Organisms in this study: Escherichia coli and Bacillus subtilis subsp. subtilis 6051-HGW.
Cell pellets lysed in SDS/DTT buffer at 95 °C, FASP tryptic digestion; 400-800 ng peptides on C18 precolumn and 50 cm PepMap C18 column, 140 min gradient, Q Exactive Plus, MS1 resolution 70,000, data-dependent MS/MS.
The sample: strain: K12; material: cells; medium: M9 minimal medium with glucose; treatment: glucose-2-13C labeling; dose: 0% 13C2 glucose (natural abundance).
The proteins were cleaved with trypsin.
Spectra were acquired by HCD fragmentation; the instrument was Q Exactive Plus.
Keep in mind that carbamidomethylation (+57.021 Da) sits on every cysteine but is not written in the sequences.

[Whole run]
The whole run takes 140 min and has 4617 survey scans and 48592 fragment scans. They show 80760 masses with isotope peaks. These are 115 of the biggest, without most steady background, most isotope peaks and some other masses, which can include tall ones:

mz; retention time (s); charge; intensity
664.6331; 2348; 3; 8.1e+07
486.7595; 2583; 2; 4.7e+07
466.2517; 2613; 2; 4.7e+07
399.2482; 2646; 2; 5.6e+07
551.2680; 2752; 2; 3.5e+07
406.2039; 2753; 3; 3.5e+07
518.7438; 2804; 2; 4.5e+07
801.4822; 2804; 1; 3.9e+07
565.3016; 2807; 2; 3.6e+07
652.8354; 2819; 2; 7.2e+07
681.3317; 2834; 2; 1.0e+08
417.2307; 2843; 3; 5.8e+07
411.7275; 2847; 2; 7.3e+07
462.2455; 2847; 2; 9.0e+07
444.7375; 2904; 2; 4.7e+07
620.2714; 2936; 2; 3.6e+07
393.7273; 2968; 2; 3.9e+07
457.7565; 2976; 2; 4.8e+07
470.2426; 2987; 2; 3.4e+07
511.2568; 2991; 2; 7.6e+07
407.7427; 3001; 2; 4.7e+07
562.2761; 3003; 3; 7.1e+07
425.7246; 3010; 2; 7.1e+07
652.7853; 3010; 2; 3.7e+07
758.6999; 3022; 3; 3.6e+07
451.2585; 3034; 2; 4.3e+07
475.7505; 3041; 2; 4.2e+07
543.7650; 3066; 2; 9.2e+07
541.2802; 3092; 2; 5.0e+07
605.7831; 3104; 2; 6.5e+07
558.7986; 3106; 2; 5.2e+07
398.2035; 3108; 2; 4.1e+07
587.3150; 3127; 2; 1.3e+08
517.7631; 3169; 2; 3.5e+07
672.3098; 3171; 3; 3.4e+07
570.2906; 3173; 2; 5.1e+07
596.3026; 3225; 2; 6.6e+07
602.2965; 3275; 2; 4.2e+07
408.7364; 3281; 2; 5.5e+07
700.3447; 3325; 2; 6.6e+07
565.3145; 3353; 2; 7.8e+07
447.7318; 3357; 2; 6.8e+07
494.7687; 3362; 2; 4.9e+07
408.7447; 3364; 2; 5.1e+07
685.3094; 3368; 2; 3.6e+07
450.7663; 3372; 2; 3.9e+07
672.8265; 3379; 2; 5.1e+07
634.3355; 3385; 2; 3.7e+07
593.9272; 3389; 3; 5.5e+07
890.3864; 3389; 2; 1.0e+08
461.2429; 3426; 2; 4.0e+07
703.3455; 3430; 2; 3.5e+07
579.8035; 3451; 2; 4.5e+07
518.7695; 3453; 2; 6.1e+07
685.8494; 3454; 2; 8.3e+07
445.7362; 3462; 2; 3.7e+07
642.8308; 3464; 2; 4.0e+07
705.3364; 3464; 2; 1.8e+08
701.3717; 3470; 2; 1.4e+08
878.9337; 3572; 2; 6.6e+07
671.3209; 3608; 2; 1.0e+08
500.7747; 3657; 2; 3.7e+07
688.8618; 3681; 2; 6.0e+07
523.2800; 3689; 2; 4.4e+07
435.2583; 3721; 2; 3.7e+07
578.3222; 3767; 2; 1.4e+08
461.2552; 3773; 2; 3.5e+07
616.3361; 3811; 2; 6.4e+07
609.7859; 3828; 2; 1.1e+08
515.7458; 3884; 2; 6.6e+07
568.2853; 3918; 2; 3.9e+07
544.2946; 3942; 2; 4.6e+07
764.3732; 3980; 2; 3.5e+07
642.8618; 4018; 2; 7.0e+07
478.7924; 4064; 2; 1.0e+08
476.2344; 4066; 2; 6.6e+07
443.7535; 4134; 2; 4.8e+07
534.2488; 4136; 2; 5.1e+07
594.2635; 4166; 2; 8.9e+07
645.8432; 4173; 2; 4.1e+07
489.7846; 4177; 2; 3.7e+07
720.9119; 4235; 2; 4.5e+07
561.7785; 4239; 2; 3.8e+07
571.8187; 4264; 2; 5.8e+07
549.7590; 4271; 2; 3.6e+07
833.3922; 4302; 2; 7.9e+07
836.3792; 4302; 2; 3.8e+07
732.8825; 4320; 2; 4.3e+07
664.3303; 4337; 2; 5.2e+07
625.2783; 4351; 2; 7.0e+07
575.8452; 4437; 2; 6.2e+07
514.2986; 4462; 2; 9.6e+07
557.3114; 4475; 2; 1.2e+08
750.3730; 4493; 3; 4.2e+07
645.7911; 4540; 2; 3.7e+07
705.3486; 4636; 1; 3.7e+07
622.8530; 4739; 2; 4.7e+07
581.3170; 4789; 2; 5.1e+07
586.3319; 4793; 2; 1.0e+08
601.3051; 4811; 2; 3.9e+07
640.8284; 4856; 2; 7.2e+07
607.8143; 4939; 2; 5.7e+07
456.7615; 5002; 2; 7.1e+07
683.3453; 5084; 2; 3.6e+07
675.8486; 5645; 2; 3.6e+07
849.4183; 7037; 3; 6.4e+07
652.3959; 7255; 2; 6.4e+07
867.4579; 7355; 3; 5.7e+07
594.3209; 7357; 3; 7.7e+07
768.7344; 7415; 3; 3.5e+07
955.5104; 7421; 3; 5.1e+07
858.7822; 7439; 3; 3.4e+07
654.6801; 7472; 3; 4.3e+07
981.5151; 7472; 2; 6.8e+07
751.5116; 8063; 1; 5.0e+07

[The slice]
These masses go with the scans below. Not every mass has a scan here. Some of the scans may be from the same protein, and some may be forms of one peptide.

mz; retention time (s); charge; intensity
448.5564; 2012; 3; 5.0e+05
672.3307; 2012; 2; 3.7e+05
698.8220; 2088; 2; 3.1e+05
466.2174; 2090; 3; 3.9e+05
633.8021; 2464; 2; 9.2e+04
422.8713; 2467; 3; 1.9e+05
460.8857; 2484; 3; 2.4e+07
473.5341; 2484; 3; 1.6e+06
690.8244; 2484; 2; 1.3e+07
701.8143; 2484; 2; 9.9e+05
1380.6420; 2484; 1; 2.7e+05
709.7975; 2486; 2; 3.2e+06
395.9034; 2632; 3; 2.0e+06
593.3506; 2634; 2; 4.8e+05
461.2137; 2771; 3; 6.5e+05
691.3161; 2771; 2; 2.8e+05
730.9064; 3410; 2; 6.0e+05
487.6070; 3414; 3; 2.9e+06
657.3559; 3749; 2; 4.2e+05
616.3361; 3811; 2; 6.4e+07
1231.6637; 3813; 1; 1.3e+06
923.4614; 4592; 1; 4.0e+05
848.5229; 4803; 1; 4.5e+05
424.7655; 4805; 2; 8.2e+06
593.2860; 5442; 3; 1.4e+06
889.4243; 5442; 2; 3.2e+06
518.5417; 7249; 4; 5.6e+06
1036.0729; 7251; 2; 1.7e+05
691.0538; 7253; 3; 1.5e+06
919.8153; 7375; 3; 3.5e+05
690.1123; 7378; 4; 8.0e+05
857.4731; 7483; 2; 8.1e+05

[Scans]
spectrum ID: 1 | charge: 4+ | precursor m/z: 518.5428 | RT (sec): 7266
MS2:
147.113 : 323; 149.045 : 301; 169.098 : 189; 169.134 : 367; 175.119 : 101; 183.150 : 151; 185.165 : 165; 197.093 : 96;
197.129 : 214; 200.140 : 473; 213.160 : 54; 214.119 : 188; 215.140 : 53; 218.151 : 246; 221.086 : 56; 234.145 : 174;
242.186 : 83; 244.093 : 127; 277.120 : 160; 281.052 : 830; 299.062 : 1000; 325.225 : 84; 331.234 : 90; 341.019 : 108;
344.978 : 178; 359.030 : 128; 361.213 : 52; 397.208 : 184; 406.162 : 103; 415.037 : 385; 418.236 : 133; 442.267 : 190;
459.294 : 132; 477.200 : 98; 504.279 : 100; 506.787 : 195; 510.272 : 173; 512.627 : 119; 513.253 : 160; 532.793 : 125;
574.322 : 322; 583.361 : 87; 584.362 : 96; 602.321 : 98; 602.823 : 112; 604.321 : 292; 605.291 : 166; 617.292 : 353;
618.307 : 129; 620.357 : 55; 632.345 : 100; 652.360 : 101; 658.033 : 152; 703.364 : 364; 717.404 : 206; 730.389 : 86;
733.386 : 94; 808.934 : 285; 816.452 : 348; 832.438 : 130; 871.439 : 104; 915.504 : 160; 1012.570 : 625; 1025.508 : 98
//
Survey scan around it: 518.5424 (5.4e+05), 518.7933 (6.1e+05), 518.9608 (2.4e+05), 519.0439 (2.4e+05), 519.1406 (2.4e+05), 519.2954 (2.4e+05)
Matches:
1) VNLKFEEAKPVLEDQLAK [99%]
From: TraT complement resistance protein (traT, P13979)
Peak assignments: y1 at 147.113, y2 at 218.151, y3 at 331.234, y4 at 459.294, y5 at 574.322, y6 at 703.364, y7 at 816.452, y9 at 1012.570, y9 2+ at 506.787, y14 2+ at 808.934, y17 3+ at 658.033, b2 at 214.119, y2-H2O at 200.140, y4-NH3 at 442.267, b2-NH3 at 197.093, b5-H2O at 584.362, int. KPV at 325.225, int. FEE at 406.162, int. FEEA at 477.200

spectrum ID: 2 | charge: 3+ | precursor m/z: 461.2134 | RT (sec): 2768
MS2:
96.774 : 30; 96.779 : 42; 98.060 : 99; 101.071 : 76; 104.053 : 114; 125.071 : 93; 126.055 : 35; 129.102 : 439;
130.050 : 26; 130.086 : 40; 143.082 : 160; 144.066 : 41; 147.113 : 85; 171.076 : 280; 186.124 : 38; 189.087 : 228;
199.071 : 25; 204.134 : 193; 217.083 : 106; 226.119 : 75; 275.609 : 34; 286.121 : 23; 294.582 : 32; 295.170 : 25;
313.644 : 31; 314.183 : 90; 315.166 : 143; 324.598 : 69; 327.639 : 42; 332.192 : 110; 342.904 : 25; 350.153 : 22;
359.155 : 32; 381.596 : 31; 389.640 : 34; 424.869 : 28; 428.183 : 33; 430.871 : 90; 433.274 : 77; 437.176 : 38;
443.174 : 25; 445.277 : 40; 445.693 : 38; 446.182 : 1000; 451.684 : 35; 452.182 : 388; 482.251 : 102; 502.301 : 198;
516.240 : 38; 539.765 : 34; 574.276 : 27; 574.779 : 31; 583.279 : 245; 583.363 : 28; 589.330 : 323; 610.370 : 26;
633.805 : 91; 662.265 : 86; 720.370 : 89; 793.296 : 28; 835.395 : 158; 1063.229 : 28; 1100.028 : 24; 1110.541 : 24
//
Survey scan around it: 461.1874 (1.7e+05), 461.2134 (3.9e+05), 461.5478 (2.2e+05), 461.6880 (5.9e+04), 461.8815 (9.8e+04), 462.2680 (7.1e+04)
Matches:
1) N[Deamidated]TSDKDMSGLQGK [99%]
From: TraT complement resistance protein (traT, P13979)
Peak assignments: y1 at 147.113, y2 at 204.134, y3 at 332.192, y4 at 445.277, y5 at 502.301, y6 at 589.330, y6 2+ at 295.170, y7 at 720.370, y8 at 835.395, y9 2+ at 482.251, y10 2+ at 539.765, y11 2+ at 583.279, y12 2+ at 633.805, b2 at 217.083, b6 at 662.265, b7 at 793.296, y1-H2O at 129.102, y1-NH3 at 130.086, y2-H2O at 186.124, y3-H2O at 314.183, y3-NH3 at 315.166, y11-H2O 2+ at 574.276, b2-H2O at 199.071, a2 at 189.087, int. DKD at 359.155, Imm-Q at 101.071, Imm-M at 104.053, y11-H2O 2+ isotope at 574.779

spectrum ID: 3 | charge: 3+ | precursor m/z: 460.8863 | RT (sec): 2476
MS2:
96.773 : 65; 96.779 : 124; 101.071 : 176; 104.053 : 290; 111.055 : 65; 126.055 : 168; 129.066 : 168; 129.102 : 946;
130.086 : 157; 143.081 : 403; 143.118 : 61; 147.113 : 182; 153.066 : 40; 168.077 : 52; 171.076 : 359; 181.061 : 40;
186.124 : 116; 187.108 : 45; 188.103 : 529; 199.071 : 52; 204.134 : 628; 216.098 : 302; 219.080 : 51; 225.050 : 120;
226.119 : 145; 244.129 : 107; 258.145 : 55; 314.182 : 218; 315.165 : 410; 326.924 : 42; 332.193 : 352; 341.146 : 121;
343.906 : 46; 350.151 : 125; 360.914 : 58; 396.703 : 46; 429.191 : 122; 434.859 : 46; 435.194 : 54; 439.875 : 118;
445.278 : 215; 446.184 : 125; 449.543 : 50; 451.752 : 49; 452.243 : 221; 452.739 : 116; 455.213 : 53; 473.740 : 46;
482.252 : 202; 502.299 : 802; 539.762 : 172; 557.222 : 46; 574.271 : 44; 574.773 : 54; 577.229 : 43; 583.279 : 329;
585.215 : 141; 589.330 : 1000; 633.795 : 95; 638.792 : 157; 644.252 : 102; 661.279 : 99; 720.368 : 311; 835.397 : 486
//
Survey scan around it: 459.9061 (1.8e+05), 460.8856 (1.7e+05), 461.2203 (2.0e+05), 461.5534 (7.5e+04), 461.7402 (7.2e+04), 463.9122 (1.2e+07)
Compared with scan 2, the neutral mass is about 0.98 Da lighter. Recurring here: that scan's y4, y5, y6, y7, y8, y9 2+, y10 2+ and y11 2+. Shifted by that mass: scan 2's b2 to 216.098, b6 to 661.279.
Matches:
1) NTSDKDMSGLQGK [99%]
From: TraT complement resistance protein (traT, P13979)
Peak assignments: y1 at 147.113, y2 at 204.134, y3 at 332.193, y4 at 445.278, y5 at 502.299, y6 at 589.330, y7 at 720.368, y8 at 835.397, y9 2+ at 482.252, y10 2+ at 539.762, y11 2+ at 583.279, b2 at 216.098, b6 at 661.279, y1-H2O at 129.102, y1-NH3 at 130.086, y2-H2O at 186.124, y2-NH3 at 187.108, y3-H2O at 314.182, y3-NH3 at 315.165, y9-NH3 2+ at 473.740, y11-H2O 2+ at 574.271, b2-NH3 at 199.071, b6-NH3 at 644.252, a2 at 188.103, prec-NH3 3+ at 455.213, int. MS at 219.080, int. DK at 244.129, int. SGL at 258.145, Imm-Q at 101.071, Imm-M at 104.053, y11-H2O 2+ isotope at 574.773

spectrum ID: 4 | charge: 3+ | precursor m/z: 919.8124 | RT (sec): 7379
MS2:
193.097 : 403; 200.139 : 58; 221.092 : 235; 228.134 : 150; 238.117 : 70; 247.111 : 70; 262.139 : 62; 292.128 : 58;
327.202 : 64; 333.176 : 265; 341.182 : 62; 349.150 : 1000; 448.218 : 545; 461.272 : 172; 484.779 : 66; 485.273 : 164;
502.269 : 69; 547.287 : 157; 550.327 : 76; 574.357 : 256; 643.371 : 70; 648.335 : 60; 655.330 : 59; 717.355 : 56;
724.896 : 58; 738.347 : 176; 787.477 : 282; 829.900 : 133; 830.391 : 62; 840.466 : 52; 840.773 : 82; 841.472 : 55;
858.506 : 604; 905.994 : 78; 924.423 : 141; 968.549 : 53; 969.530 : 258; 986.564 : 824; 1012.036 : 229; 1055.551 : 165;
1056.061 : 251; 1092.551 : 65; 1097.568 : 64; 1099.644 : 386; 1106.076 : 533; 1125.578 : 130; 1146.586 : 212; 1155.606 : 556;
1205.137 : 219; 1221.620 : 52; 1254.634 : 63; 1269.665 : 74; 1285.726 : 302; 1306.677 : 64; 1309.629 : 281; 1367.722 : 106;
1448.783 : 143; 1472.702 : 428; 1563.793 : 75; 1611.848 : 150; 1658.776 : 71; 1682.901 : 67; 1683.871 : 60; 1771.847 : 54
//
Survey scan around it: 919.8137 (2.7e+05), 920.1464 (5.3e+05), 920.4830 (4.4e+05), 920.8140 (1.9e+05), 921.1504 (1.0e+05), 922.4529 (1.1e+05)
Matches:
1) GYQVVTSPDKAYYWIQANVLKADK [99%]
From: TraT complement resistance protein (traT, P13979)
Peak assignments: y2 at 262.139, y3 at 333.176, y4 at 461.272, y5 at 574.357, y7 at 787.477, y8 at 858.506, y9 at 986.564, y10 at 1099.644, y10 2+ at 550.327, y11 at 1285.726, y11 2+ at 643.371, y12 at 1448.783, y12 2+ at 724.896, y13 at 1611.848, y14 at 1682.901, y15 2+ at 905.994, y17 2+ at 1012.036, y18 2+ at 1055.551, y19 2+ at 1106.076, y20 2+ at 1155.606, y21 2+ at 1205.137, b2 at 221.092, b3 at 349.150, b4 at 448.218, b5 at 547.287, b6 at 648.335, b11 at 1146.586, b12 at 1309.629, b12 2+ at 655.330, b13 at 1472.702, b14 at 1658.776, b14 2+ at 829.900, b15 at 1771.847, b19 2+ at 1092.551, y8-NH3 at 841.472, y9-H2O at 968.549, y9-NH3 at 969.530, y9-H2O 2+ at 484.779, y9-NH3 2+ at 485.273, y19-NH3 2+ at 1097.568, b7-H2O at 717.355, a2 at 193.097, int. KA at 200.139, int. QV at 228.134, int. YQ at 292.128, int. QVV at 327.202, int. PDK at 341.182, int. PDKAYY at 738.347, y18 2+ isotope at 1056.061

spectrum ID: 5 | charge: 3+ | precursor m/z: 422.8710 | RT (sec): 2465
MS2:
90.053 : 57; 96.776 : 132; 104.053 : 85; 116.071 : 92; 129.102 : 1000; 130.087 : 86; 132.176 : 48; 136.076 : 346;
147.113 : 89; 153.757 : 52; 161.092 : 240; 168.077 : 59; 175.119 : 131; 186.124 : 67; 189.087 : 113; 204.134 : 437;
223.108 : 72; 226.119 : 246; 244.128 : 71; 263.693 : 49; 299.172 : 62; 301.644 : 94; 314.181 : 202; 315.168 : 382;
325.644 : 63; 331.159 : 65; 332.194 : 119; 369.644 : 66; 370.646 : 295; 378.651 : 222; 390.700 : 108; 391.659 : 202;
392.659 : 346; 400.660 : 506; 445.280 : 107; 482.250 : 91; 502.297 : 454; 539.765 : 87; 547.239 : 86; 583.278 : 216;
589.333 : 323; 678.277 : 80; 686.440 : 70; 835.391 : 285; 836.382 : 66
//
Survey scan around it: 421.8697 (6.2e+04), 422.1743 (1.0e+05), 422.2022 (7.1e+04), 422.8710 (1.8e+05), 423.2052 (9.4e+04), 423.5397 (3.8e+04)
Relative to scan 3, this peptide measures about 114.05 Da lighter. Recurring here: scan 3's y3, y4, y5, y6, y8, y9 2+, y10 2+ and y11 2+. Shifted by that mass: scan 3's b6 to 547.239 (b5 here).
Matches:
1) TSDKDMSGLQGK [99%]
From: TraT complement resistance protein (traT, P13979)
Peak assignments: y1 at 147.113, y2 at 204.134, y3 at 332.194, y4 at 445.280, y5 at 502.297, y6 at 589.333, y8 at 835.391, y9 2+ at 482.250, y10 2+ at 539.765, y11 2+ at 583.278, b2 at 189.087, b5 at 547.239, b6 at 678.277, y1-H2O at 129.102, y1-NH3 at 130.087, y2-H2O at 186.124, y3-H2O at 314.181, y3-NH3 at 315.168, a2 at 161.092, int. DK at 244.128, int. GLQ at 299.172, Imm-M at 104.053

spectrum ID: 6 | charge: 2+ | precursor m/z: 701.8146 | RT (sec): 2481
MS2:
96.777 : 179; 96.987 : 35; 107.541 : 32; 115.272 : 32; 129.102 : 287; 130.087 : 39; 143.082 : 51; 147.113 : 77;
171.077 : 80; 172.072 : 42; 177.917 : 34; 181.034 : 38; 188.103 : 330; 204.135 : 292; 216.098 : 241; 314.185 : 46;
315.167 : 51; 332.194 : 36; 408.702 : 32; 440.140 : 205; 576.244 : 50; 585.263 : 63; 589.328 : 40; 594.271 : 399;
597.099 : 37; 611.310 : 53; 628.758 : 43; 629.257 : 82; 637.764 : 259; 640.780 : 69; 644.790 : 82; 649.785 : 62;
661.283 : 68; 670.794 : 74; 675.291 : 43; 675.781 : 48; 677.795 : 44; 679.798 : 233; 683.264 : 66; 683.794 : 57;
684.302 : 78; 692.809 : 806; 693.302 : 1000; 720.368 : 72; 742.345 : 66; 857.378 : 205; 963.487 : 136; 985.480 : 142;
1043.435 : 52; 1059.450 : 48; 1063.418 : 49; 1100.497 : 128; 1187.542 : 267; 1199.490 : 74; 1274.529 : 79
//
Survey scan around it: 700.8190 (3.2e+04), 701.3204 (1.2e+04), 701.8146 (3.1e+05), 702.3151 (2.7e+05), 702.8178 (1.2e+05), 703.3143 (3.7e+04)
Compared with scan 3, the neutral mass is about 21.98 Da heavier. Shared peaks include that scan's b2, y1, y2, y3, y6 and y7. Shifted by that mass, divided by the ion's charge: scan 3's b6 to 683.264, y8 to 857.378, y11 2+ to 594.271.
Matches:
1) NTSDKDMSGLQGK with a sodium ion in place of a proton (+21.982 Da) (unlocalised) [90%]
From: TraT complement resistance protein (traT, P13979)
Peak assignments: y1 at 147.113, y2 at 204.135, y3 at 332.194, y6 at 589.328, y7 at 720.368, y8 at 857.378, y9 at 985.480, y10 at 1100.497, y11 at 1187.542, y11 2+ at 594.271, y12 2+ at 644.790, b2 at 216.098, b6 at 683.264, b11 at 1199.490, b12 2+ at 628.758, y1-H2O at 129.102, y1-NH3 at 130.087, y3-H2O at 314.185, y3-NH3 at 315.167, y11-H2O 2+ at 585.263, a2 at 188.103, prec-H2O 2+ at 692.809, prec-NH3 2+ at 693.302

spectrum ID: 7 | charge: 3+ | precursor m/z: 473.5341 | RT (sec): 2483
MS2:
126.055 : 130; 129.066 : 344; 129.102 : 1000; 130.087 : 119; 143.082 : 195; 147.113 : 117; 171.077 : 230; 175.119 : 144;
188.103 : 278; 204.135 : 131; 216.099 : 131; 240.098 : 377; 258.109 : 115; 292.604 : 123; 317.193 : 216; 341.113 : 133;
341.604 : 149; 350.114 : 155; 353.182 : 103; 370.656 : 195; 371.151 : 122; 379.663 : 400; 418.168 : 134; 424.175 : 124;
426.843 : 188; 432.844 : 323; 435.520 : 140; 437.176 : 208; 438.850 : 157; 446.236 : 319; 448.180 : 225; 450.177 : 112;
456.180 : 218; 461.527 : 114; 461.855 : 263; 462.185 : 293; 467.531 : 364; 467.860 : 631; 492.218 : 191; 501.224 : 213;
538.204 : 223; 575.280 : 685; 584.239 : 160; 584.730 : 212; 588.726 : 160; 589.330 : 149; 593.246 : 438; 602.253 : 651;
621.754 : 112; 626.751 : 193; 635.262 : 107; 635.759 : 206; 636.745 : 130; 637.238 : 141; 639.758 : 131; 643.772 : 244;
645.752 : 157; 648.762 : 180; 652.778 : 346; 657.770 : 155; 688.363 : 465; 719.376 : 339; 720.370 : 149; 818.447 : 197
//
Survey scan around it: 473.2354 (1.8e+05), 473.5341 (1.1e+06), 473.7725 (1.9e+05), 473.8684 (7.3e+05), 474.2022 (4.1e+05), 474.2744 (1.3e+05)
Relative to scan 3, the neutral mass is about 37.94 Da heavier. Recurring here: scan 3's b2, y1, y2, y6 and y7. Shifted by that mass, divided by the ion's charge: that scan's y9 2+ to 501.224, y11 2+ to 602.253.
Matches:
1) NTSDKDMSGLQGK with a calcium ion in place of two protons (+37.947 Da); the site is not settled [90%]
From: TraT complement resistance protein (traT, P13979)
Peak assignments: y1 at 147.113, y2 at 204.135, y6 at 589.330, y7 at 720.370, y8 2+ at 437.176, y9 2+ at 501.224, y11 2+ at 602.253, y12 2+ at 652.778, y12 3+ at 435.520, b2 at 216.099, b6 2+ at 350.114, b12 2+ at 636.745, y1-H2O at 129.102, y1-NH3 at 130.087, y9-H2O 2+ at 492.218, y11-H2O 2+ at 593.246, y12-H2O 2+ at 643.772, b6-H2O 2+ at 341.113, b6-NH3 2+ at 341.604, a2 at 188.103, prec-H2O 3+ at 467.531, prec-NH3 3+ at 467.860

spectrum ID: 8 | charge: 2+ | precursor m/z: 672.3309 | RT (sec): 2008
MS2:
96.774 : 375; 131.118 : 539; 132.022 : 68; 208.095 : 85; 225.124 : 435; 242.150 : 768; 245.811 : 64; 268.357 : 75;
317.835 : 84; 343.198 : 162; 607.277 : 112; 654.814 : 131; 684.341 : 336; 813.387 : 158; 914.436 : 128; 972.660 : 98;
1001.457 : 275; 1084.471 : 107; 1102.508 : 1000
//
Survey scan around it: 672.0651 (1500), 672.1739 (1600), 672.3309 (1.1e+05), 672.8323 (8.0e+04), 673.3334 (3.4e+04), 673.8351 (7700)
Matches:
1) IQTSTETGNQHK [90%]
From: TraT complement resistance protein (traT, P13979)
Peak assignments: y6 at 684.341, y7 at 813.387, y8 at 914.436, y9 at 1001.457, y10 at 1102.508, b2 at 242.150, b3 at 343.198, y11-NH3 2+ at 607.277, b2-NH3 at 225.124

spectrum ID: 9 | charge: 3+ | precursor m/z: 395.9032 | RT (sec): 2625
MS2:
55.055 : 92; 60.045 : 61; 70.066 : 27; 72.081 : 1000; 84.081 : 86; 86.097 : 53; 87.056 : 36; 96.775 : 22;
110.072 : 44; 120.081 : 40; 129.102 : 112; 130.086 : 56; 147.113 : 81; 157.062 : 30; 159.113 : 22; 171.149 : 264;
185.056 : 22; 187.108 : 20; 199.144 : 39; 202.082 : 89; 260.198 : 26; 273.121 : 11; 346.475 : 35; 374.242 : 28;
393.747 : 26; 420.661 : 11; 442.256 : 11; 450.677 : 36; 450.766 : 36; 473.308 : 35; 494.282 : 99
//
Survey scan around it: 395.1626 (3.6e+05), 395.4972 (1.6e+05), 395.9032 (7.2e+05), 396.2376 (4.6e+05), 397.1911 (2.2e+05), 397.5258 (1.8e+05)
Matches:
1) VVSNANKVNLK [99%]
From: TraT complement resistance protein (traT, P13979)
Peak assignments: y1 at 147.113, y2 at 260.198, y3 at 374.242, y4 at 473.308, y7 2+ at 393.747, y8 2+ at 450.766, y9 2+ at 494.282, b2 at 199.144, y1-H2O at 129.102, y1-NH3 at 130.086, y8-NH3 2+ at 442.256, a2 at 171.149, int. VS-CO at 159.113, int. VS at 187.108, int. SN at 202.082, int. SNA at 273.121, Imm-S at 60.045, Imm-V at 72.081, Imm-K-NH3 at 84.081, Imm-L/I at 86.097, Imm-N at 87.056

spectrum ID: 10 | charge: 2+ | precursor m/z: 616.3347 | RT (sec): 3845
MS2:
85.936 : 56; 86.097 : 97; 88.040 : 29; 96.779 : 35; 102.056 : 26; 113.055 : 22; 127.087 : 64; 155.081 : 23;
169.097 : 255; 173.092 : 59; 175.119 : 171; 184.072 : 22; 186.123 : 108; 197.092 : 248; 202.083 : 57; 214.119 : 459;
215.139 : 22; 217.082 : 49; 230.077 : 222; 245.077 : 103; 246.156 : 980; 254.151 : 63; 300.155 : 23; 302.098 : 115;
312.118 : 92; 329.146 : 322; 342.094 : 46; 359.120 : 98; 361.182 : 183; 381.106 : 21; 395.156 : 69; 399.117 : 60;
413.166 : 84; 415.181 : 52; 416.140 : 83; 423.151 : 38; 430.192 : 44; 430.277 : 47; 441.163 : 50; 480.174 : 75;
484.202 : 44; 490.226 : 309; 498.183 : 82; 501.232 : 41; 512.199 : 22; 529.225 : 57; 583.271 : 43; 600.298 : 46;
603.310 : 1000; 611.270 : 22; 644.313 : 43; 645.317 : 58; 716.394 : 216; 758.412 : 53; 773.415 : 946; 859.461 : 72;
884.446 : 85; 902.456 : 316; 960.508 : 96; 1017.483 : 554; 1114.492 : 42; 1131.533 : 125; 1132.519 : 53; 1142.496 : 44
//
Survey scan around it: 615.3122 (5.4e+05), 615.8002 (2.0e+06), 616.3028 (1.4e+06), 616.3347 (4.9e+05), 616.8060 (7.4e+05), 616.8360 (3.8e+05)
Matches:
1) ATVTTDNVAALR [90%]
From: TraT complement resistance protein (traT, P13979)
Peak assignments: y1 at 175.119, y4 at 430.277, y7 at 758.412, y8 at 859.461, y9 at 960.508, b2 at 173.092, b2-H2O at 155.081, b3-H2O at 254.151, Imm-L/I at 86.097, Imm-D at 88.040
Looks chimeric with: VNDEGIIEDAR [z=2] - b2 at 214.119, y2 at 246.156, b3 at 329.146, y3 at 361.182, y4 at 490.226, y5 at 603.310, y6 at 716.394, y7 at 773.415, y8 at 902.456, y9 at 1017.483

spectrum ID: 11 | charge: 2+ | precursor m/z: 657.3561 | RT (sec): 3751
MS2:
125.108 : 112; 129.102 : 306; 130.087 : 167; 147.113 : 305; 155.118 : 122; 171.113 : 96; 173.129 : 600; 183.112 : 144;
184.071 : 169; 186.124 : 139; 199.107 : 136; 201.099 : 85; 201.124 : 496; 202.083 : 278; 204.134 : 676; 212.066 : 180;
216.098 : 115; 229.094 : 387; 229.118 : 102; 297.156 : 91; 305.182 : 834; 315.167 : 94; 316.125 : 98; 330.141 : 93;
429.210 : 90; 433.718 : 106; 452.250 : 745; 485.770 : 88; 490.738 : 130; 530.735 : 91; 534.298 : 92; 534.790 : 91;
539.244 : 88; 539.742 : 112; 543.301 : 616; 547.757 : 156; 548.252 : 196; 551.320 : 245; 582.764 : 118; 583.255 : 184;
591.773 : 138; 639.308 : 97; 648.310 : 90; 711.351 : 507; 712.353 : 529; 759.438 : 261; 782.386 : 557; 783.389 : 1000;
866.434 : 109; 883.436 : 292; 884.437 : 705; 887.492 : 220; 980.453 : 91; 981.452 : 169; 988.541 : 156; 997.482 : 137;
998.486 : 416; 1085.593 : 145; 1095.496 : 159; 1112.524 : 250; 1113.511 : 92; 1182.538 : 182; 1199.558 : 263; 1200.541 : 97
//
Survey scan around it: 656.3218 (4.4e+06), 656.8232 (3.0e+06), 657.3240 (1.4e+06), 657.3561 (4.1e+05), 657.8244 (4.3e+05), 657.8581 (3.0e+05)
Matches:
1) IDPTQTQNLGVK [85%]
From: Cation efflux system protein CusB (cusB, Q8XEH9)
Peak assignments: y1 at 147.113, y7 at 759.438, y8 at 887.492, y9 at 988.541, y10 at 1085.593, y10 2+ at 543.301, b2 at 229.118, y1-H2O at 129.102, y1-NH3 at 130.087, y9-H2O 2+ at 485.770, y10-H2O 2+ at 534.298, y10-NH3 2+ at 534.790, a2 at 201.124
Looks chimeric with: LSNNTACVFTGK [z=2] - y2 at 204.134, y3 at 305.182, b3 at 315.167, b4 at 429.210, y4 at 452.250, y5 at 551.320, y6 at 711.351, y7 at 782.386, y8 at 883.436, y9 at 997.482

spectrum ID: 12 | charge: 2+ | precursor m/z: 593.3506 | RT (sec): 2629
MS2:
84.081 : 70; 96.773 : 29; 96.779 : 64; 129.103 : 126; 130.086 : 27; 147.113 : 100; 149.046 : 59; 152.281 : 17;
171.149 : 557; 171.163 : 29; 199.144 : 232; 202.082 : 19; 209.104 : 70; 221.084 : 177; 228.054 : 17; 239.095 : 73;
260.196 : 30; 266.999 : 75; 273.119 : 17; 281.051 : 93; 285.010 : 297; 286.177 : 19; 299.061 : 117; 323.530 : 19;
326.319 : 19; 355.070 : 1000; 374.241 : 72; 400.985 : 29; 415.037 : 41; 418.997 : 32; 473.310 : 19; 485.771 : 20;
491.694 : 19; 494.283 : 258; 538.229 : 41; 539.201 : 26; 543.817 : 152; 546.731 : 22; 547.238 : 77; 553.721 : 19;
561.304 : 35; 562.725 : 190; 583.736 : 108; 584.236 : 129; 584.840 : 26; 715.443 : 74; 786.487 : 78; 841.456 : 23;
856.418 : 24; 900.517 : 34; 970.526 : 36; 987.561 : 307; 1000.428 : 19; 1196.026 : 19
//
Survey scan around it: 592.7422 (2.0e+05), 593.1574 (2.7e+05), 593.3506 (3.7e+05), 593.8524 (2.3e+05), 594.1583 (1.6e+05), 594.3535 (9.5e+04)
Same neutral mass as scan 9, at another charge and at about the same time. Shared peaks include scan 9's b2, y1, y2, y3, y4 and y9 2+.
Matches:
1) VVSNANKVNLK [99%]
From: TraT complement resistance protein (traT, P13979)
Peak assignments: y1 at 147.113, y2 at 260.196, y3 at 374.241, y4 at 473.310, y6 at 715.443, y7 at 786.487, y8 at 900.517, y9 at 987.561, y9 2+ at 494.283, y10 2+ at 543.817, b2 at 199.144, b3 at 286.177, y1-H2O at 129.103, y1-NH3 at 130.086, y9-NH3 at 970.526, y9-NH3 2+ at 485.771, a2 at 171.149, prec-NH3 2+ at 584.840, int. SNA at 273.119, Imm-K-NH3 at 84.081

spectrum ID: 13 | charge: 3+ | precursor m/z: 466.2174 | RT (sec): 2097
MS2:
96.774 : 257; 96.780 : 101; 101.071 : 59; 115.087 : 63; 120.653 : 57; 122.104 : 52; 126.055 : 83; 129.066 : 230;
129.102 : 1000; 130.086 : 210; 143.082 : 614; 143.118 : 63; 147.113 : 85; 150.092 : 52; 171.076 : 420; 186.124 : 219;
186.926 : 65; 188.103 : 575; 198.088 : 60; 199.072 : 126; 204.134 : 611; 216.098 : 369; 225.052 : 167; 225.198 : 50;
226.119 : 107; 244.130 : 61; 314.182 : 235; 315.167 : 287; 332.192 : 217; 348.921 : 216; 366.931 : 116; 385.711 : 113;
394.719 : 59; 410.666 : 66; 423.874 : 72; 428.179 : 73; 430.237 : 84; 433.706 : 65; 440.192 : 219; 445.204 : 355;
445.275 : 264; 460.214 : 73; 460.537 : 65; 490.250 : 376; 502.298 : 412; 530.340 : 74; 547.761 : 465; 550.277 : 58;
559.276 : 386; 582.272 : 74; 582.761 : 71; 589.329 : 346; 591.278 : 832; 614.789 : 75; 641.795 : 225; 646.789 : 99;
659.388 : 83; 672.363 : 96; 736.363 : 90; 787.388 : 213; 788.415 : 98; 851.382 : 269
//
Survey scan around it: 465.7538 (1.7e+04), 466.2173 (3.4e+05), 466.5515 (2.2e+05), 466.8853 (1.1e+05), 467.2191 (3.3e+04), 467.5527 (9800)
Against scan 3, this peptide measures about 15.99 Da heavier. Shared peaks include scan 3's b2, y1, y2, y3, y4, y5 and y6. Shifted by that mass, divided by the ion's charge: that scan's y7 to 736.363, y8 to 851.382, y9 2+ to 490.250, y10 2+ to 547.761, y11 2+ to 591.278.
Matches:
1) NTSDKDM[Oxidation]SGLQGK [99%]
From: TraT complement resistance protein (traT, P13979)
Peak assignments: y1 at 147.113, y2 at 204.134, y3 at 332.192, y4 at 445.275, y5 at 502.298, y6 at 589.329, y7 at 736.363, y8 at 851.382, y9 2+ at 490.250, y10 2+ at 547.761, y11 2+ at 591.278, y12 2+ at 641.795, b2 at 216.098, y1-H2O at 129.102, y1-NH3 at 130.086, y2-H2O at 186.124, y3-H2O at 314.182, y3-NH3 at 315.167, y7-CH4SO at 672.363, y8-CH4SO at 787.388, y11-CH4SO 2+ at 559.276, y11-H2O 2+ at 582.272, y11-NH3 2+ at 582.761, b2-H2O at 198.088, b2-NH3 at 199.072, a2 at 188.103, prec-H2O 3+ at 460.214, prec-NH3 3+ at 460.537, int. DK at 244.130, Imm-Q at 101.071

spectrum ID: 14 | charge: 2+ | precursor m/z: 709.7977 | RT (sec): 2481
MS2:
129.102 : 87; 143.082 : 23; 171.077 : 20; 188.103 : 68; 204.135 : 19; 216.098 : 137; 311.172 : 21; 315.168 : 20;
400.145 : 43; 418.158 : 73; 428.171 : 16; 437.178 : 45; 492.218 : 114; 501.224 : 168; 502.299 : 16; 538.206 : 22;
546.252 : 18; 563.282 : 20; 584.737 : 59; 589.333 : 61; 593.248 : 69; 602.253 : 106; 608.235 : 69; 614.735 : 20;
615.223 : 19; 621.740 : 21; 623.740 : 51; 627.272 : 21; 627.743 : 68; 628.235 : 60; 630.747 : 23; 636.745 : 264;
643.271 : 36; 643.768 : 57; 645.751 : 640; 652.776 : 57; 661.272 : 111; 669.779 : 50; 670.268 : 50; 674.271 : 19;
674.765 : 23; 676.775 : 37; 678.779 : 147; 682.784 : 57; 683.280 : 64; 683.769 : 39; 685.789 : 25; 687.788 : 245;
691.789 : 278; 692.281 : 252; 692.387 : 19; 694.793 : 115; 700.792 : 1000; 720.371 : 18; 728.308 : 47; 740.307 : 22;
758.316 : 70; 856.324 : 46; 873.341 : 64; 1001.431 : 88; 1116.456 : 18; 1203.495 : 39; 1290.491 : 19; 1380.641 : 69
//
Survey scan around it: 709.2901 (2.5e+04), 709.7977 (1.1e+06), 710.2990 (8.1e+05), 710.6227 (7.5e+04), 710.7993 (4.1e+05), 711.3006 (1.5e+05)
The same neutral mass as scan 7, at another charge and at about the same time. Shared peaks include scan 7's b12 2+, y2, y6, y7, y8 2+, y9 2+, y11 2+ and y12 2+.
Matches:
1) NTSDKDMSGLQGK plus a calcium ion in place of two protons (+37.947 Da), site not determined [90%]
From: TraT complement resistance protein (traT, P13979)
Peak assignments: y2 at 204.135, y5 at 502.299, y6 at 589.333, y7 at 720.371, y8 at 873.341, y8 2+ at 437.178, y9 at 1001.431, y9 2+ at 501.224, y10 at 1116.456, y11 at 1203.495, y11 2+ at 602.253, y12 2+ at 652.776, b2 at 216.098, b4 at 418.158, b5 at 546.252, b11 2+ at 608.235, b12 2+ at 636.745, y1-H2O at 129.102, y3-NH3 at 315.168, y8-NH3 at 856.324, y8-H2O 2+ at 428.171, y9-H2O 2+ at 492.218, y11-H2O 2+ at 593.248, y12-H2O 2+ at 643.768, b4-H2O at 400.145, b12-H2O 2+ at 627.743, b12-NH3 2+ at 628.235, a2 at 188.103, prec-H2O 2+ at 700.792

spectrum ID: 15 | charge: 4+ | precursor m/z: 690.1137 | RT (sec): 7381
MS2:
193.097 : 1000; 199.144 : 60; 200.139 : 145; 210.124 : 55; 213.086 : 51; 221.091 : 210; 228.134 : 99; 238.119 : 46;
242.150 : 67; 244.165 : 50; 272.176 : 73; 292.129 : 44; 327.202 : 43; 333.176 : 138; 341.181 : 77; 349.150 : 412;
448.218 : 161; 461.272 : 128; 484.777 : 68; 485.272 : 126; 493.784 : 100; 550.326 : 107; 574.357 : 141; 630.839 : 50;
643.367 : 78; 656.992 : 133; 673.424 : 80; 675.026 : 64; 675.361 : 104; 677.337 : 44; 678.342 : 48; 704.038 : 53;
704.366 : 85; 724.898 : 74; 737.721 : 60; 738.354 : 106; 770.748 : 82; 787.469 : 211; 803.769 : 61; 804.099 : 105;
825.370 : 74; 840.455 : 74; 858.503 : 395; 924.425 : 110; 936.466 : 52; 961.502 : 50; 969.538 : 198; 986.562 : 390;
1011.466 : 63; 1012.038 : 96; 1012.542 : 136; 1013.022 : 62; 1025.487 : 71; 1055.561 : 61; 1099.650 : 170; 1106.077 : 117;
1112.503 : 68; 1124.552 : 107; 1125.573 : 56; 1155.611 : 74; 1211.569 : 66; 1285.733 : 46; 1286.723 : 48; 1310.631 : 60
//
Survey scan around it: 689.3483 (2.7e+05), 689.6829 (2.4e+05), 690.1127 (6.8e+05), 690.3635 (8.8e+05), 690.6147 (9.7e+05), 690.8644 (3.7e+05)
The same neutral mass as scan 4, at another charge and at about the same time. Shared peaks include that scan's y10 2+, y11, y11 2+, y12 2+, y17 2+, y18 2+, y19 2+ and y20 2+.
Matches:
1) GYQVVTSPDKAYYWIQANVLKADK [99%]
From: TraT complement resistance protein (traT, P13979)
Peak assignments: y3 at 333.176, y4 at 461.272, y5 at 574.357, y6 at 673.424, y7 at 787.469, y8 at 858.503, y9 at 986.562, y9 2+ at 493.784, y10 at 1099.650, y10 2+ at 550.326, y11 at 1285.733, y11 2+ at 643.367, y12 2+ at 724.898, y17 2+ at 1012.038, y17 3+ at 675.026, y18 2+ at 1055.561, y18 3+ at 704.038, y19 2+ at 1106.077, y19 3+ at 737.721, y20 2+ at 1155.611, y20 3+ at 770.748, y21 3+ at 803.769, b2 at 221.091, b3 at 349.150, b4 at 448.218, y9-NH3 at 969.538, y9-H2O 2+ at 484.777, y9-NH3 2+ at 485.272, a2 at 193.097, int. VV at 199.144, int. KA at 200.139, int. PD at 213.086, int. QV at 228.134, int. IQ at 242.150, int. YQ at 292.129, int. QVV at 327.202, int. PDK at 341.181, y17 3+ isotope at 675.361, y18 3+ isotope at 704.366, y21 3+ isotope at 804.099, y17 2+ isotope at 1012.542

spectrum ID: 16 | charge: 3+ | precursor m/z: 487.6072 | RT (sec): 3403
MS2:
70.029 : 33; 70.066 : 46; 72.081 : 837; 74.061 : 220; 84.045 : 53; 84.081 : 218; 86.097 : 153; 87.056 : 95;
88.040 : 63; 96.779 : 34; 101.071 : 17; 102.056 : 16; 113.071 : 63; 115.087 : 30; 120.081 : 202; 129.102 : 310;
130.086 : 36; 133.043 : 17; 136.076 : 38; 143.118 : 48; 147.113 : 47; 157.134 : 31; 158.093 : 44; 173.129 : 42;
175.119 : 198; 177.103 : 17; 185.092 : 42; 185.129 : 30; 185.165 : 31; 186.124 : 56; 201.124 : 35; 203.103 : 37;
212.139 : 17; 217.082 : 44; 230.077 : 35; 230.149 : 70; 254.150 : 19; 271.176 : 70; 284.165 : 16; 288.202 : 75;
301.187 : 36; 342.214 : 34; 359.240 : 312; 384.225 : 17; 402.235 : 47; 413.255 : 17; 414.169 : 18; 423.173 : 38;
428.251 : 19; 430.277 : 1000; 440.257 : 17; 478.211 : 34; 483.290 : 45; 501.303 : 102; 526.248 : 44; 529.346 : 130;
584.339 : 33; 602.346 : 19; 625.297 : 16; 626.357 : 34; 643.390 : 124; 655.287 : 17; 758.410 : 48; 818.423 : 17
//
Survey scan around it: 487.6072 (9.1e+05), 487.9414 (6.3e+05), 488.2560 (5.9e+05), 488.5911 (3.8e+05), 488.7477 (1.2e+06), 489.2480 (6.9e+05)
Compared with scan 10, the neutral mass is about 229.14 Da heavier. Shared peaks include that scan's y1, y4 and y7. Shifted by that mass: scan 10's b2 to 402.235 (b4 here).
Matches:
1) TKATVTTDNVAALR [99%]
From: TraT complement resistance protein (traT, P13979)
Peak assignments: y1 at 175.119, y2 at 288.202, y3 at 359.240, y4 at 430.277, y5 at 529.346, y6 at 643.390, y7 at 758.410, b2 at 230.149, b3 at 301.187, b4 at 402.235, b5 at 501.303, b6 at 602.346, b8 at 818.423, y1-NH3 at 158.093, y2-NH3 at 271.176, y3-NH3 at 342.214, y4-NH3 at 413.255, y6-NH3 at 626.357, b2-H2O at 212.139, b3-NH3 at 284.165, b4-H2O at 384.225, b5-H2O at 483.290, b6-H2O at 584.339, a1 at 74.061, int. AL-CO at 157.134, int. TV-CO at 173.129, int. TT-H2O at 185.092, int. AL at 185.129, int. TV at 201.124, int. TT at 203.103, int. TD at 217.082, int. DN at 230.077, Imm-V at 72.081, Imm-K-NH3 at 84.081, Imm-L/I at 86.097, Imm-N at 87.056, Imm-D at 88.040

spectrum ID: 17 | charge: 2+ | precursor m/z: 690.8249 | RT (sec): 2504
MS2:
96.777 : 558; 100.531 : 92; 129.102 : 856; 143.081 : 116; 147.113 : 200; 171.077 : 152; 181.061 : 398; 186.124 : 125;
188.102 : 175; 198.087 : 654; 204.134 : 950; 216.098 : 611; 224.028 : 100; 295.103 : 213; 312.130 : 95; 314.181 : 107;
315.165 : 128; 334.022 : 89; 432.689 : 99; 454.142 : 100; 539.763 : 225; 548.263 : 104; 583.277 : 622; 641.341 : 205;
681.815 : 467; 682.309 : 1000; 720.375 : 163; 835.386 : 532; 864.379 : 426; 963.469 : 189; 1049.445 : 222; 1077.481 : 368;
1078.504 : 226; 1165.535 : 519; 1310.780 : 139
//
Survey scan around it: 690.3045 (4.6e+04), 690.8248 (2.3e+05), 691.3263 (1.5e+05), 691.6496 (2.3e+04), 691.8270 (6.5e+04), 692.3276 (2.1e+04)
The same neutral mass as scan 3, at another charge and at about the same time. Shared peaks include that scan's b2, y1, y2, y7, y8, y10 2+ and y11 2+.
Matches:
1) NTSDKDMSGLQGK [99%]
From: TraT complement resistance protein (traT, P13979)
Peak assignments: y1 at 147.113, y2 at 204.134, y7 at 720.375, y8 at 835.386, y10 at 1078.504, y10 2+ at 539.763, y11 at 1165.535, y11 2+ at 583.277, b2 at 216.098, b10 at 1049.445, y1-H2O at 129.102, y2-H2O at 186.124, y3-H2O at 314.181, y3-NH3 at 315.165, b2-H2O at 198.087, a2 at 188.102, prec-H2O 2+ at 681.815, prec-NH3 2+ at 682.309

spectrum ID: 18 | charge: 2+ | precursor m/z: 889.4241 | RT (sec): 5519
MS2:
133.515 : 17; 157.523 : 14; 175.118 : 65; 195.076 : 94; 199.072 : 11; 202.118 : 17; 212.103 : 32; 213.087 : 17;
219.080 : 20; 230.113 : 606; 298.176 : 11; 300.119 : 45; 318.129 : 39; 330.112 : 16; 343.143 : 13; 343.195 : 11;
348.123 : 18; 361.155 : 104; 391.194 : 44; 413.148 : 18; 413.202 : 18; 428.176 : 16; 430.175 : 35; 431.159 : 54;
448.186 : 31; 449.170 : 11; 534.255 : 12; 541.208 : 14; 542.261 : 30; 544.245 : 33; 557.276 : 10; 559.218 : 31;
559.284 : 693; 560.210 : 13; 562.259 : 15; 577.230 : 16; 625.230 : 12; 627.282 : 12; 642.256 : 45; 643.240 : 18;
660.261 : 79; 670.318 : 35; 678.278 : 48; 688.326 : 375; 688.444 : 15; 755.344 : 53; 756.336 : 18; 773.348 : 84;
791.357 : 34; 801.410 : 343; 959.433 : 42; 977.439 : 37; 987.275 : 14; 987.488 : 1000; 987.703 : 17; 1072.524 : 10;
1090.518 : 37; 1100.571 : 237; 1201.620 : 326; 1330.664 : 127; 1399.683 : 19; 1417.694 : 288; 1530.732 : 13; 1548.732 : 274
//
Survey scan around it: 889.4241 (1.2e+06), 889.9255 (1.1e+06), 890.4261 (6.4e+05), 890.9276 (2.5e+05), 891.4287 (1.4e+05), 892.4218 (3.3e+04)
Matches:
1) TQMSETIWLEPASER [99%]
From: TraT complement resistance protein (traT, P13979)
Peak assignments: y1 at 175.118, y3 at 391.194, y5 at 559.284, y6 at 688.326, y7 at 801.410, y8 at 987.488, y9 at 1100.571, y10 at 1201.620, y11 at 1330.664, y12 at 1417.694, y13 at 1548.732, b2 at 230.113, b3 at 361.155, b4 at 448.186, b5 at 577.230, b6 at 678.278, b7 at 791.357, b8 at 977.439, b9 at 1090.518, y5-NH3 at 542.261, y6-H2O at 670.318, y12-H2O at 1399.683, y13-H2O at 1530.732, b2-H2O at 212.103, b2-NH3 at 213.087, b3-H2O at 343.143, b4-H2O at 430.175, b4-NH3 at 431.159, b5-H2O at 559.218, b6-H2O at 660.261, b7-H2O at 773.348, b8-H2O at 959.433, b9-H2O at 1072.524, a2 at 202.118, int. MS at 219.080, int. SET-H2O at 300.119, int. SET at 318.129, int. MSE-H2O at 330.112, int. MSE at 348.123, int. MSET at 449.170

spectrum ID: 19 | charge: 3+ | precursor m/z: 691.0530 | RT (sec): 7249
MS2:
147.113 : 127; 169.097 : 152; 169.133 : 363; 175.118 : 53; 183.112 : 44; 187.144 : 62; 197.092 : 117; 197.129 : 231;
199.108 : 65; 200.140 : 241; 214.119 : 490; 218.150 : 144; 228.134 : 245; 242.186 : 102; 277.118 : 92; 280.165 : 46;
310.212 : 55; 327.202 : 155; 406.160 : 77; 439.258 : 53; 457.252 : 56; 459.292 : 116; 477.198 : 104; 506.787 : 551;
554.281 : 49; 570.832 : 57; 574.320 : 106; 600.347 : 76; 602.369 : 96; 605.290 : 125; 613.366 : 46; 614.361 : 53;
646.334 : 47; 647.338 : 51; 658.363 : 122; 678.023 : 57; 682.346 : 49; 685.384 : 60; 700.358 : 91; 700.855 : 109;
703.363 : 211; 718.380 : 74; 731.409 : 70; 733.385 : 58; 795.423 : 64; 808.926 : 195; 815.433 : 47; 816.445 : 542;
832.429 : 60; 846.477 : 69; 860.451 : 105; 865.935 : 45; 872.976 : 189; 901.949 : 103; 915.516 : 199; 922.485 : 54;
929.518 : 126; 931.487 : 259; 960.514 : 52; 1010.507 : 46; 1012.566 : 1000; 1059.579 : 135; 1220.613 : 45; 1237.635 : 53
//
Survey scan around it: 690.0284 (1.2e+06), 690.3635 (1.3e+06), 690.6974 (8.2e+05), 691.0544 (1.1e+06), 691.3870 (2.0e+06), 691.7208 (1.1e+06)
Same neutral mass as scan 1, in a different charge state and at about the same time. The peaks in common include scan 1's y2, y4, y5, y6, y7, y9, y9 2+ and y14 2+.
Matches:
1) VNLKFEEAKPVLEDQLAK [99%]
From: TraT complement resistance protein (traT, P13979)
Peak assignments: y1 at 147.113, y2 at 218.150, y4 at 459.292, y5 at 574.320, y6 at 703.363, y7 at 816.445, y8 at 915.516, y9 at 1012.566, y9 2+ at 506.787, y10 2+ at 570.832, y14 2+ at 808.926, y15 2+ at 872.976, y16 2+ at 929.518, b2 at 214.119, b3 at 327.202, b5 at 602.369, b6 at 731.409, b7 at 860.451, b8 at 931.487, b9 at 1059.579, y2-H2O at 200.140, b2-NH3 at 197.092, int. PV-CO at 169.133, int. PV at 197.129, int. NL at 228.134, int. LK at 242.186, int. FE at 277.118, int. PVL at 310.212, int. FEE at 406.160, int. PVLE at 439.258, int. FEEA at 477.198, int. PVLED at 554.281

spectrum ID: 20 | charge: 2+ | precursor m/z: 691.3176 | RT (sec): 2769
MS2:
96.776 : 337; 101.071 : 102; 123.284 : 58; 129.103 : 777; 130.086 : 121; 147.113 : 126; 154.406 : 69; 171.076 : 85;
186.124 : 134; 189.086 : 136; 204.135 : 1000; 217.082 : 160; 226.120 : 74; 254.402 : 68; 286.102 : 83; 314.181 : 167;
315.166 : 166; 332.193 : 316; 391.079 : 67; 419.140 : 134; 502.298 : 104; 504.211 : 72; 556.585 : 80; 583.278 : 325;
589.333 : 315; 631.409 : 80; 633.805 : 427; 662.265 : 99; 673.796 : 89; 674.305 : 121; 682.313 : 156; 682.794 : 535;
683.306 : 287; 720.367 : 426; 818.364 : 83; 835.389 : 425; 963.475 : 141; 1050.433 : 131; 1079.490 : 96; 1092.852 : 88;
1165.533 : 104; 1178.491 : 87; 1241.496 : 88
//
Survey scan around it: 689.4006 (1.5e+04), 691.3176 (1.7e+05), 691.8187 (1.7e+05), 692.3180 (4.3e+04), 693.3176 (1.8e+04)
The same neutral mass as scan 2, at another charge and at about the same time. The peaks in common include that scan's y2, y3, y5, y6, y7, y8, y11 2+ and y12 2+.
Matches:
1) N[Deamidated]TSDKDMSGLQGK [99%]
From: TraT complement resistance protein (traT, P13979)
Peak assignments: y1 at 147.113, y2 at 204.135, y3 at 332.193, y5 at 502.298, y6 at 589.333, y7 at 720.367, y8 at 835.389, y9 at 963.475, y11 at 1165.533, y11 2+ at 583.278, y12 2+ at 633.805, b2 at 217.082, b4 at 419.140, b6 at 662.265, b10 at 1050.433, b11 at 1178.491, y1-H2O at 129.103, y1-NH3 at 130.086, y2-H2O at 186.124, y3-H2O at 314.181, y3-NH3 at 315.166, y8-NH3 at 818.364, b3-H2O at 286.102, a2 at 189.086, prec-H2O 2+ at 682.313, prec-NH3 2+ at 682.794, Imm-Q at 101.071

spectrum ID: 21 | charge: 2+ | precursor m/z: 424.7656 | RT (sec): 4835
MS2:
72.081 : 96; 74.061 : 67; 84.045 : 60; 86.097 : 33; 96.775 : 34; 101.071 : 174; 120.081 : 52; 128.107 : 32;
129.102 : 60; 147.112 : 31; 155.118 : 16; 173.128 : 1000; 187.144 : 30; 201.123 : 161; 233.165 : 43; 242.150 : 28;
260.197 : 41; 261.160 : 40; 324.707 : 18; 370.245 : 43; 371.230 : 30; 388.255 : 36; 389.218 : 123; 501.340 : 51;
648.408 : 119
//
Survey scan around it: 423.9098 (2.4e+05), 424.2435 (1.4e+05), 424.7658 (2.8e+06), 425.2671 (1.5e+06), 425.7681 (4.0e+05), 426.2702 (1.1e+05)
Matches:
1) TVFLQIK [99%]
From: TraT complement resistance protein (traT, P13979)
Peak assignments: y1 at 147.112, y2 at 260.197, y3 at 388.255, y4 at 501.340, y5 at 648.408, y5 2+ at 324.707, b2 at 201.123, y1-H2O at 129.102, y3-H2O at 370.245, y3-NH3 at 371.230, a1 at 74.061, a2 at 173.128, int. FL-CO at 233.165, int. LQ at 242.150, int. FL at 261.160, int. FLQ at 389.218, Imm-V at 72.081, Imm-Q-NH3 at 84.045, Imm-L/I at 86.097, Imm-Q at 101.071, Imm-F at 120.081

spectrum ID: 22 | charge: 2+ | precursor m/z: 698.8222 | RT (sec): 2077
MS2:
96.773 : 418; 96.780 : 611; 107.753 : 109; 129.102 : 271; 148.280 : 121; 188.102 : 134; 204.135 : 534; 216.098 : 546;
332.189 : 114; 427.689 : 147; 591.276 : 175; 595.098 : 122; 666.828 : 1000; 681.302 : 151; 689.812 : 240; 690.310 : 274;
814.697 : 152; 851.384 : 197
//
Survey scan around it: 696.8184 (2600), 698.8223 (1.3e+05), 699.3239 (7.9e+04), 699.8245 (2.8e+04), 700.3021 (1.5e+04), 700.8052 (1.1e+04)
The same neutral mass as scan 13, in a different charge state and at about the same time. The peaks in common include that scan's b2, y2, y3, y8 and y11 2+.
Matches:
1) NTSDKDM[Oxidation]SGLQGK [90%]
From: TraT complement resistance protein (traT, P13979)
Peak assignments: y2 at 204.135, y3 at 332.189, y8 at 851.384, y11 2+ at 591.276, b2 at 216.098, y1-H2O at 129.102, a2 at 188.102, prec-H2O 2+ at 689.812, prec-NH3 2+ at 690.310

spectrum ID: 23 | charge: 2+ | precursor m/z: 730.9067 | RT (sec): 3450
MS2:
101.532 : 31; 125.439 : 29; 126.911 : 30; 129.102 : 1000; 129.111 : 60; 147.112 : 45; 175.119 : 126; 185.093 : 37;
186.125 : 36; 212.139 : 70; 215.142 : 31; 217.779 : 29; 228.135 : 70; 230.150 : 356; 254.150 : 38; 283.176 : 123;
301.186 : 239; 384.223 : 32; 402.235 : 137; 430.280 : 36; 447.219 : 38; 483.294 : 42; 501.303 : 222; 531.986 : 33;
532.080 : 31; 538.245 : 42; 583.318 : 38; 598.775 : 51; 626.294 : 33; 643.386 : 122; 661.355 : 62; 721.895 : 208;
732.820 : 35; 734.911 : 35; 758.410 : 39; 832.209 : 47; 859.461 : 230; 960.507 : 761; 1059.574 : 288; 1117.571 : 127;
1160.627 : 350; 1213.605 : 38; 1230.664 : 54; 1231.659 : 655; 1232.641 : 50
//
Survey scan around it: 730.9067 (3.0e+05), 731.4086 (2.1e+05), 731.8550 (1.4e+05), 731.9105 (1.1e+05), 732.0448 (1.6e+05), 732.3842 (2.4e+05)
The same neutral mass as scan 16, at another charge. Recurring here: scan 16's b2, b3, b4, b5, y1, y4, y6 and y7.
Matches:
1) TKATVTTDNVAALR [99%]
From: TraT complement resistance protein (traT, P13979)
Peak assignments: y1 at 175.119, y4 at 430.280, y6 at 643.386, y7 at 758.410, y8 at 859.461, y9 at 960.507, y10 at 1059.574, y11 at 1160.627, y12 at 1231.659, b2 at 230.150, b3 at 301.186, b4 at 402.235, b5 at 501.303, b2-H2O at 212.139, b3-H2O at 283.176, b4-H2O at 384.223, b5-H2O at 483.294, prec-H2O 2+ at 721.895

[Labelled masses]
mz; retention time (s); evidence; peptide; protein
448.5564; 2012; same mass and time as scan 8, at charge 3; IQTSTETGNQHK; traT
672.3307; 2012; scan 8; IQTSTETGNQHK; traT
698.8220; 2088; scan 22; NTSDKDM[Oxidation]SGLQGK; traT
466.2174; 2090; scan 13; NTSDKDM[Oxidation]SGLQGK; traT
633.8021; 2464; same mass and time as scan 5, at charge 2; TSDKDMSGLQGK; traT
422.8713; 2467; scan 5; TSDKDMSGLQGK; traT
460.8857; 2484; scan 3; NTSDKDMSGLQGK; traT
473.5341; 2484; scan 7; NTSDKDMSGLQGK plus a calcium ion in place of two protons (+37.947 Da), site not determined; traT
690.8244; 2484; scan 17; NTSDKDMSGLQGK; traT
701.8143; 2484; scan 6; NTSDKDMSGLQGK and a sodium ion in place of a proton (+21.982 Da), position not fixed by the fragments; traT
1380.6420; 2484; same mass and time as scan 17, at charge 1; NTSDKDMSGLQGK; traT
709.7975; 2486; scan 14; NTSDKDMSGLQGK and a calcium ion in place of two protons (+37.947 Da), position not fixed by the fragments; traT
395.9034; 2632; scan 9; VVSNANKVNLK; traT
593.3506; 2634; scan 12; VVSNANKVNLK; traT
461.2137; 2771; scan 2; N[Deamidated]TSDKDMSGLQGK; traT
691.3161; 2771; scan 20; N[Deamidated]TSDKDMSGLQGK; traT
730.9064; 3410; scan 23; TKATVTTDNVAALR; traT
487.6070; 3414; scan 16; TKATVTTDNVAALR; traT
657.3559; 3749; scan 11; IDPTQTQNLGVK; cusB
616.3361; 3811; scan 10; ATVTTDNVAALR; traT
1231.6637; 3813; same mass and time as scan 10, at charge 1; ATVTTDNVAALR; traT
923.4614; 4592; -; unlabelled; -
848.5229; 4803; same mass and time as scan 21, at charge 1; TVFLQIK; traT
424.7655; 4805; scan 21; TVFLQIK; traT
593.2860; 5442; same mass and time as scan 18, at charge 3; TQMSETIWLEPASER; traT
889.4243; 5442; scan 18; TQMSETIWLEPASER; traT
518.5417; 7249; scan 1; VNLKFEEAKPVLEDQLAK; traT
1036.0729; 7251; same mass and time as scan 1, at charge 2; VNLKFEEAKPVLEDQLAK; traT
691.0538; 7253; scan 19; VNLKFEEAKPVLEDQLAK; traT
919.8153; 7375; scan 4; GYQVVTSPDKAYYWIQANVLKADK; traT
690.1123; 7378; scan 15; GYQVVTSPDKAYYWIQANVLKADK; traT
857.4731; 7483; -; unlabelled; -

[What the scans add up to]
- Scans 1, 2, 3, 4, 5, 6, 7, 8, 9, 10, 12, 13, 14, 15, 16, 17, 18, 19, 20, 21, 22 and 23: 10 peptides of TraT complement resistance protein (traT, P13979). These scans cover residues 38-72, 81-104, 177-190, 198-209 and 214-238 of its 244 residues.